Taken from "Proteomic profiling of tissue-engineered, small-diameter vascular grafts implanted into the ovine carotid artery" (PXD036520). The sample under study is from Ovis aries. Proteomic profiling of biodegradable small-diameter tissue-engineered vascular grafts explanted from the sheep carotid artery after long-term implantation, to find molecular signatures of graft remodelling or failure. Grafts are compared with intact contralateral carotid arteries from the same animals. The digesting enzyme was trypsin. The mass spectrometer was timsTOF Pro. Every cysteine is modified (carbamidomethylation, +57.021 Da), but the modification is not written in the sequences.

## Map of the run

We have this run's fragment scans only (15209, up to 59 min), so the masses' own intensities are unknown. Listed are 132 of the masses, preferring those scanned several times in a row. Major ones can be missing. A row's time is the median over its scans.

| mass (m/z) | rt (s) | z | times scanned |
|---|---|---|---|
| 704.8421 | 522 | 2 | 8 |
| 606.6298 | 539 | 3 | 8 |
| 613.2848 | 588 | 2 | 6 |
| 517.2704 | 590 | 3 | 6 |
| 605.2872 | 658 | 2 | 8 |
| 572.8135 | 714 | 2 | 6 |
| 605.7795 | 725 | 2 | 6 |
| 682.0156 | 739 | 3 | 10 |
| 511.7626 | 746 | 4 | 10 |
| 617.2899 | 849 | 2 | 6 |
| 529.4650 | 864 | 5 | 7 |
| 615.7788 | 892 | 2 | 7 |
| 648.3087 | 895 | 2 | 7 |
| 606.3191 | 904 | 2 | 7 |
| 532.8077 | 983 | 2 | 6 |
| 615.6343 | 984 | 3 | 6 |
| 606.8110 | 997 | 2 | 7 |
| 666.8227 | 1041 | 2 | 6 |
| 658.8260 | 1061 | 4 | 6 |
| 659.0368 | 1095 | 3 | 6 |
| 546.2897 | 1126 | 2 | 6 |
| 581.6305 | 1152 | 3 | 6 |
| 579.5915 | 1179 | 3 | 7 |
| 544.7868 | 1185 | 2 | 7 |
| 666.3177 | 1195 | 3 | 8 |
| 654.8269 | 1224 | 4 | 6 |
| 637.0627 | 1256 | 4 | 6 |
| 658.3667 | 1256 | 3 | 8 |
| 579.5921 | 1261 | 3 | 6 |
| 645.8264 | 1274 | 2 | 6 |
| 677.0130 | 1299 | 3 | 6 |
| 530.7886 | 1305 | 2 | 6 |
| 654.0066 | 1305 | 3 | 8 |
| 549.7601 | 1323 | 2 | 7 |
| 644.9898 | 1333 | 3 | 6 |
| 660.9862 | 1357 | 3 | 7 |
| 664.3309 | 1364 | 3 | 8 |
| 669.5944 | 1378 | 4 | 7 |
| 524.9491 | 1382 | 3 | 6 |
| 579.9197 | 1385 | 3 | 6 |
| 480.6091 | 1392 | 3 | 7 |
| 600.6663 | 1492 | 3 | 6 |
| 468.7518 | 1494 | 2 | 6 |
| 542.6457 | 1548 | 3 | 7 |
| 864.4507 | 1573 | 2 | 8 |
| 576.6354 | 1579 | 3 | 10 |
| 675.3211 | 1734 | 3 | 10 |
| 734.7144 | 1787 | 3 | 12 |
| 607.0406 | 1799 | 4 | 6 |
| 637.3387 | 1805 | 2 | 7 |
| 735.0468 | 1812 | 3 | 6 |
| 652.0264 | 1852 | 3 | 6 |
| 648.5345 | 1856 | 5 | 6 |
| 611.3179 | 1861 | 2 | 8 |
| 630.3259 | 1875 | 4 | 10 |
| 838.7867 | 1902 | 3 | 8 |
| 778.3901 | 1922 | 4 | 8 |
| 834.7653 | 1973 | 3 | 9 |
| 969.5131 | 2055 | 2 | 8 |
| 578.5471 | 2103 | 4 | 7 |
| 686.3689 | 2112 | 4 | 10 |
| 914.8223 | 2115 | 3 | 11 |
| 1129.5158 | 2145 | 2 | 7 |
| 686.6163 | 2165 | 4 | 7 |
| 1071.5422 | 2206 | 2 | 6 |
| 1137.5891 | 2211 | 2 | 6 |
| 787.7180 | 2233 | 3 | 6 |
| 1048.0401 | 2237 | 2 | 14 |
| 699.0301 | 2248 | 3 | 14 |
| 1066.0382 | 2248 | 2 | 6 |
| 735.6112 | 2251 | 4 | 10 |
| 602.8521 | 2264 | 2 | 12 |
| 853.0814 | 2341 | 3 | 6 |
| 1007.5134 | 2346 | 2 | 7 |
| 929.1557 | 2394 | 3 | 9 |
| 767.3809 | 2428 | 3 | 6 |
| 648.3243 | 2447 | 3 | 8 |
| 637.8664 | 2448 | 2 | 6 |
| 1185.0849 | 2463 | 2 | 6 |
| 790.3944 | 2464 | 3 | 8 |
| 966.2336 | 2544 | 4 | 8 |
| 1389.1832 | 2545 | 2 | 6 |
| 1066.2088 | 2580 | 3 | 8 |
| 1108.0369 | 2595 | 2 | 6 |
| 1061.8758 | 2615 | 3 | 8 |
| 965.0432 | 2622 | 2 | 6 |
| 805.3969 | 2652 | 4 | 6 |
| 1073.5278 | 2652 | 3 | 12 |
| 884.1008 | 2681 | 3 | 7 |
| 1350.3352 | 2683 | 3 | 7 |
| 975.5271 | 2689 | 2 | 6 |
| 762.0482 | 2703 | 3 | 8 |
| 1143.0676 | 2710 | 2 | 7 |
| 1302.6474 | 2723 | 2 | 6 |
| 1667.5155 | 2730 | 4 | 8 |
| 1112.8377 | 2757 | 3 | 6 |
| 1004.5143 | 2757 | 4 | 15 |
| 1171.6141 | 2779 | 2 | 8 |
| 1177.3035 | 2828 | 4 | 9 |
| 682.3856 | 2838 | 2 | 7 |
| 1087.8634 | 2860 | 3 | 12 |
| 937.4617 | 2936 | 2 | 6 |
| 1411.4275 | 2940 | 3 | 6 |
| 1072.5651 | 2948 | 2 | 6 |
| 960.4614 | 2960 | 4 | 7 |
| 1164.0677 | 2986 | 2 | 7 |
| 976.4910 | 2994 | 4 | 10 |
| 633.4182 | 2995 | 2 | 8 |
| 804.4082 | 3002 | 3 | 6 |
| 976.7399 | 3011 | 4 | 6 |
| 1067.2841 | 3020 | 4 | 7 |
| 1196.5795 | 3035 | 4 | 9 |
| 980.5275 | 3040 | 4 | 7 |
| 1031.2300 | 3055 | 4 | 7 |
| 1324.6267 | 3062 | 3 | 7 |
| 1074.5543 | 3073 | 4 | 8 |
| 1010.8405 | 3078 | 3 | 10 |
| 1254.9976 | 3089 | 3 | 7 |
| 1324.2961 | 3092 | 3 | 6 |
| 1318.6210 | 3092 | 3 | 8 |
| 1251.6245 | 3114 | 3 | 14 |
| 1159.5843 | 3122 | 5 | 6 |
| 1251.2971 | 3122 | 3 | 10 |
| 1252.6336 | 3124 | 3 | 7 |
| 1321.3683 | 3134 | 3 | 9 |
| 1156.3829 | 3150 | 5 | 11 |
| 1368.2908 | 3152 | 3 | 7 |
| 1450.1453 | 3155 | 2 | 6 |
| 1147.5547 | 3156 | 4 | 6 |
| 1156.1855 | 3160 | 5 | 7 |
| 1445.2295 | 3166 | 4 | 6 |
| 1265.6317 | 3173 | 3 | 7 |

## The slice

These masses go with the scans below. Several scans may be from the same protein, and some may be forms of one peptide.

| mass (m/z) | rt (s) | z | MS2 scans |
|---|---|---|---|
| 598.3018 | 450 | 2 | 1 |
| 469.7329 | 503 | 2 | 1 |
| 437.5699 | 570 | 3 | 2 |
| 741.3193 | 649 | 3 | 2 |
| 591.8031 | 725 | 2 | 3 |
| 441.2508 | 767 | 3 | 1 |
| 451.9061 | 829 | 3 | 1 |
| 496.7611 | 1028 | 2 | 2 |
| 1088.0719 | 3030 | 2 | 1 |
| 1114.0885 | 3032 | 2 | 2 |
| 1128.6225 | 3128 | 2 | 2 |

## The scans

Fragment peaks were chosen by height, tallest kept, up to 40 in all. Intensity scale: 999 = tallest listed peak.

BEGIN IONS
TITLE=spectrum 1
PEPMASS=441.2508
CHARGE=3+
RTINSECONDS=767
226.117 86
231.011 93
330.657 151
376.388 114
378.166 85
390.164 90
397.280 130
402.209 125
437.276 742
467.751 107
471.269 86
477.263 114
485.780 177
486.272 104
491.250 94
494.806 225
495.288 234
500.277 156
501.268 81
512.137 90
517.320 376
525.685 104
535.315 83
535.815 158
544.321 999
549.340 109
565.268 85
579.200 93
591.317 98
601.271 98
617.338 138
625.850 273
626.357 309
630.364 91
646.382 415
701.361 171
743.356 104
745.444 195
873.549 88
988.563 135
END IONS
Marked peaks: 378.166 (internal-YVD), 437.276 (y7²⁺), 485.780 (y8-H2O²⁺), 486.272 (y8-NH3²⁺), 535.315 (y9-H2O²⁺), 535.815 (y9-NH3²⁺), 544.321 (y9²⁺), 617.338 (y10-NH3²⁺), 625.850 (y10²⁺), 626.357 (y10²⁺+i), 646.382 (y5), 745.444 (y6), 873.549 (y7), 988.563 (y8)
Candidates, best first:
* AYVDKVEELKK - secure

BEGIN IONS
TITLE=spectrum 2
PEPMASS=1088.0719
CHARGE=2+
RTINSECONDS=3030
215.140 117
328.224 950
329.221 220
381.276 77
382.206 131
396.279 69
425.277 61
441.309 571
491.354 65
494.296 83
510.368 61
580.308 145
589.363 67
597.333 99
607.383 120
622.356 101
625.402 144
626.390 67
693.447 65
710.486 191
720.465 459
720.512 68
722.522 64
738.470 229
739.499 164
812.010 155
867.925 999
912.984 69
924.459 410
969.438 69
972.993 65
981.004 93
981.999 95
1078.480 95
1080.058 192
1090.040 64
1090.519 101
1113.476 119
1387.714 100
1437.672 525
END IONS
Marked peaks: 215.140 (b2), 328.224 (b3), 441.309 (b4), 580.308 (y4), 607.383 (b6-H2O), 622.356 (internal-PSLPLN), 625.402 (b6), 710.486 (a7), 720.465 (b7-H2O), 738.470 (b7), 867.925 (y15²⁺), 924.459 (y16²⁺), 981.004 (y17²⁺), 1113.476 (y9), 1437.672 (y12)
Candidates, best first:
* TLILPSLPLNSADEMYELR - probable

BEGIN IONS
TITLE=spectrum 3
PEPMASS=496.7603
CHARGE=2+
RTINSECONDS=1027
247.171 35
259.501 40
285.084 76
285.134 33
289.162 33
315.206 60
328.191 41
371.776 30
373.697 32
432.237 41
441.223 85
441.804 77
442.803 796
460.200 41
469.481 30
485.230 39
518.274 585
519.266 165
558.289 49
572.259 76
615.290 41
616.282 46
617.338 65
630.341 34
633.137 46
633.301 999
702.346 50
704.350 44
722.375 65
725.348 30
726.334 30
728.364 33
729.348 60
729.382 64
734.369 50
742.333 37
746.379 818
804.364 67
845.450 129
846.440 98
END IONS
Marked peaks: 289.162 (y2), 373.697 (y6²⁺), 518.274 (y4), 558.289 (b5-H2O), 615.290 (y5-H2O), 633.301 (y5), 704.350 (b6), 728.364 (y6-H2O), 729.348 (y6-NH3), 746.379 (y6), 845.450 (y7)
Candidates, best first:
* FVIDTQNR - secure

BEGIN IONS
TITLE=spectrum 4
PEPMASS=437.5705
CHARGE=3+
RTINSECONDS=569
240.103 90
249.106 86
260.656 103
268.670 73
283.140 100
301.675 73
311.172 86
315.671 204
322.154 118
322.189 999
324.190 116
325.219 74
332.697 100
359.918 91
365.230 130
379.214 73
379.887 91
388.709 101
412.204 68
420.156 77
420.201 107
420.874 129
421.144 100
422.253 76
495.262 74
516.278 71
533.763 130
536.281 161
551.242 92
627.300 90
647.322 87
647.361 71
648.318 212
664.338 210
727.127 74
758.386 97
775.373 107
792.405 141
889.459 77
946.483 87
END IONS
Marked peaks: 283.140 (internal-GPQ), 315.671 (b6-NH3²⁺), 322.189 (y2), 324.190 (b6²⁺), 365.230 (b3), 379.214 (b7-H2O²⁺), 420.201 (internal-HGPQ), 422.253 (b4), 495.262 (b9²⁺), 533.763 (y9-NH3²⁺), 536.281 (y4), 647.322 (y5-NH3), 647.361 (b6), 664.338 (y5), 758.386 (b7-NH3), 775.373 (y6-NH3), 792.405 (y6), 889.459 (y7), 946.483 (y8)
Candidates, best first:
* KVHGPQQVDFR - secure

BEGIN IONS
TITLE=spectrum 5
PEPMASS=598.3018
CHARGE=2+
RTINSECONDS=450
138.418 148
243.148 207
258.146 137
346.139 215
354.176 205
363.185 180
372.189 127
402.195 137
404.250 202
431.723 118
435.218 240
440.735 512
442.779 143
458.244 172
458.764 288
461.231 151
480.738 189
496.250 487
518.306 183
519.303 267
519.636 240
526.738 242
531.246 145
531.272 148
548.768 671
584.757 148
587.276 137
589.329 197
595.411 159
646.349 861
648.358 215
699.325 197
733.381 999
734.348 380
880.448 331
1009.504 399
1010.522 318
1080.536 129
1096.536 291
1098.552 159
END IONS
Marked peaks: 258.146 (y2-H2O), 354.176 (internal-NKE-H2O), 372.189 (internal-NKE), 404.250 (y3), 431.723 (y8-H2O²⁺), 440.735 (y8²⁺), 496.250 (y9-H2O²⁺), 548.768 (y10²⁺), 589.329 (y5), 646.349 (y6), 733.381 (y7), 880.448 (y8), 1009.504 (y9), 1096.536 (y10)
Candidates, best first:
* VSEFSGANKEK - secure

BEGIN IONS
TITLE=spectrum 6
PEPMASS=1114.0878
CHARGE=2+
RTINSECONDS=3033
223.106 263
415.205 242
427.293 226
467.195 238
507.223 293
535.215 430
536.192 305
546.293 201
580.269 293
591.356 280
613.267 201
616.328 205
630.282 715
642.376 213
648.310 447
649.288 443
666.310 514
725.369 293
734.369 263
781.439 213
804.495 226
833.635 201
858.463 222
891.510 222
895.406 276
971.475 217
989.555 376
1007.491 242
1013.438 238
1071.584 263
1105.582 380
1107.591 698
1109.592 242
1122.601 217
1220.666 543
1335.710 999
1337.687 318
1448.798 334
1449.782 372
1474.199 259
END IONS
Marked peaks: 223.106 (a2), 427.293 (internal-SILL), 535.215 (b5-H2O), 536.192 (b5-NH3), 648.310 (b6-H2O), 649.288 (b6-NH3), 666.310 (b6), 781.439 (y14²⁺), 804.495 (y7), 891.510 (y8), 1007.491 (b9), 1105.582 (prec-NH3²⁺), 1107.591 (y10), 1220.666 (y11), 1335.710 (y12), 1448.798 (y13)
Candidates, best first:
* SYSQSILLDLTDSTLQTTLK - probable

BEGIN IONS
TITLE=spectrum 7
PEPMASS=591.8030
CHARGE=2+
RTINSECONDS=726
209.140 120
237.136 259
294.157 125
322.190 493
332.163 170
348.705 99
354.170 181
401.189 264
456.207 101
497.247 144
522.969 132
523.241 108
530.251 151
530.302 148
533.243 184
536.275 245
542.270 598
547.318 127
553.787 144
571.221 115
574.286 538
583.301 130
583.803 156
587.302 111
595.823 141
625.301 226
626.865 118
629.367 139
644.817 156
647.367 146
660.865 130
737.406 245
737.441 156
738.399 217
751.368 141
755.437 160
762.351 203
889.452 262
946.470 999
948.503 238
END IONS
Relative to scan 4, this peptide measures about 128.10 Da lighter. Shared peaks include that scan's y2, y4, y7 and y8. Moved by the same mass: scan 4's b3 to 237.136 (b2 here), b4 to 294.157 (b3 here).
Marked peaks: 209.140 (a2), 237.136 (b2), 294.157 (b3), 322.190 (y2), 536.275 (y4), 542.270 (y9²⁺), 583.301 (prec-NH3²⁺), 583.803 (prec-NH3²⁺+i), 889.452 (y7), 946.470 (y8)
Candidates, best first:
* VHGPQQVDFR - secure

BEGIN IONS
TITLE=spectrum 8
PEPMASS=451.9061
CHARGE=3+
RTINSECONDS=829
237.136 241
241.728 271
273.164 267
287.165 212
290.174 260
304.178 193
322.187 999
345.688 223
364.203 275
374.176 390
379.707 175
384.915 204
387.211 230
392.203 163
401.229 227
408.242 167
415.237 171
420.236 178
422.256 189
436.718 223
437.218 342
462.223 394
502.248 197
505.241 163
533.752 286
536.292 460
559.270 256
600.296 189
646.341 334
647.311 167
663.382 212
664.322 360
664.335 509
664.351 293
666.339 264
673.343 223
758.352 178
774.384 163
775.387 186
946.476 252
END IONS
Against scan 4, this peptide measures about 43.01 Da heavier. Shared peaks include scan 4's y2, y4, y5 and y8. Shifted by that mass, divided by the ion's charge: that scan's b3 to 408.242, b6²⁺ to 345.688.
Marked peaks: 237.136 (internal-VH), 304.178 (y2-H2O), 322.187 (y2), 345.688 (b6²⁺), 408.242 (b3), 436.718 (y7-NH3²⁺), 437.218 (y3), 533.752 (y9-NH3²⁺), 536.292 (y4), 646.341 (y5-H2O), 647.311 (y5-NH3), 664.335 (y5), 673.343 (b6-NH3), 774.384 (y6-H2O), 775.387 (y6-NH3), 946.476 (y8)
Candidates, best first:
* K[Carbamyl]VHGPQQVDFR - favoured
* [Carbamyl]-KVHGPQQVDFR - outside chance
The site of the modification is ambiguous.

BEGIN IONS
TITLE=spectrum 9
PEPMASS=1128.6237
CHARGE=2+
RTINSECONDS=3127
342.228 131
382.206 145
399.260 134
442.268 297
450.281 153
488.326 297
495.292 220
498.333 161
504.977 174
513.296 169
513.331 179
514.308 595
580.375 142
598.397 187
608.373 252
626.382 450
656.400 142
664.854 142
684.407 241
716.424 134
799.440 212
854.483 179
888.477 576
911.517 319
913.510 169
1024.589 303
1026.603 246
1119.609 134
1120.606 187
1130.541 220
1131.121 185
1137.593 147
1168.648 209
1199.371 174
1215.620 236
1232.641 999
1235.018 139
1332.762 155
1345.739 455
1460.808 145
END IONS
Marked peaks: 399.260 (internal-ITAI), 442.268 (b4), 488.326 (y4), 495.292 (b5-H2O), 513.296 (b5), 608.373 (b6-H2O), 626.382 (b6), 664.854 (y13-NH3²⁺), 716.424 (y6), 888.477 (y8), 911.517 (b9), 1024.589 (b10), 1119.609 (prec-H2O²⁺), 1168.648 (b12), 1215.620 (y12-NH3), 1232.641 (y12), 1345.739 (y13)
Candidates, best first:
* VQITAIGDILGSSIN[Deamidated]GLDSLIR - favoured
* VQITAIGDILGSSINGLDSLIR[Deamidated] - outside chance
The site of the modification is ambiguous.

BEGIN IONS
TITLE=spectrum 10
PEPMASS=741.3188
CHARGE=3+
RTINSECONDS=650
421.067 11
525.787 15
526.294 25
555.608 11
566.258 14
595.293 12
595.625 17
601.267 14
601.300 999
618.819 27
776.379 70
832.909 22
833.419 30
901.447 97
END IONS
Marked peaks: none
Candidates, best first: unknown

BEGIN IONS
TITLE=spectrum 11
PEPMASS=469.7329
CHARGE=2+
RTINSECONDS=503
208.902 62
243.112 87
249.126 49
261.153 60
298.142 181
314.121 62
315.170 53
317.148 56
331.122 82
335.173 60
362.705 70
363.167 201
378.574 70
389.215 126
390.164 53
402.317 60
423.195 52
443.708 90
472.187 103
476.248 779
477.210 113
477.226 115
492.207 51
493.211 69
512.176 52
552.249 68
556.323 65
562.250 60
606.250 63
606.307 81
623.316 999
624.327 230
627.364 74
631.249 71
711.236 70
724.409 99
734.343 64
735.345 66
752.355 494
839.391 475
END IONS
Compared with scan 5, the neutral mass is about 257.14 Da lighter. Shifted by that mass: that scan's y6 to 389.215 (y4 here), y7 to 476.248 (y5 here), y8 to 623.316 (y6 here), y9 to 752.355 (y7 here), y10 to 839.391 (y8 here).
Marked peaks: 243.112 (internal-GAN), 298.142 (b3-H2O), 315.170 (y3-NH3), 363.167 (internal-FSGA), 389.215 (y4), 476.248 (y5), 623.316 (y6), 734.343 (y7-H2O), 752.355 (y7), 839.391 (y8)
Candidates, best first:
* VSEFSGANK - secure

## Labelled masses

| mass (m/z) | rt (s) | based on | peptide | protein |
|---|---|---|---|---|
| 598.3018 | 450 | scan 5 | VSEFSGANKEK | TXN |
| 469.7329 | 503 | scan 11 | VSEFSGANK | TXN |
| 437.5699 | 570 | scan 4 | KVHGPQQVDFR | Myosin light chain kinase, smooth muscle (A0A836AQA7) |
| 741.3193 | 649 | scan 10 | not assigned | - |
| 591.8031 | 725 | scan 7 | VHGPQQVDFR | Myosin light chain kinase, smooth muscle (A0A836AQA7) |
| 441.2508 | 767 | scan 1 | AYVDKVEELKK | Acyl-CoA-binding protein (A0A6P3E1H6) |
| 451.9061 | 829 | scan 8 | K[Carbamyl]VHGPQQVDFR (site uncertain) | Myosin light chain kinase, smooth muscle (A0A836AQA7) |
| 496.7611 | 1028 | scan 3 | FVIDTQNR | CD109 |
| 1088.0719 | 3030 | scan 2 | TLILPSLPLNSADEMYELR | CD109 |
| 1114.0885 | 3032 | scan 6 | SYSQSILLDLTDSTLQTTLK | CD109 |
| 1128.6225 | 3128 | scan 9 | VQITAIGDILGSSIN[Deamidated]GLDSLIR (site uncertain) | CD109 |

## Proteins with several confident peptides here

- Scans 2, 3, 6 and 9: 4 peptides of CD109 molecule (CD109, A0AC11C8Z9). These scans cover residues 25-43, 797-816, 833-854 and 1158-1165 of its 1457 residues.
- Scans 4, 7 and 8: 2 peptides of Myosin light chain kinase, smooth muscle (JEQ12_001429, A0A836AQA7). These scans cover residues 1019-1029 of its 2162 residues.
- Scans 5 and 11: 2 peptides of Thioredoxin (TXN, P50413). These scans cover residues 86-96 of its 105 residues.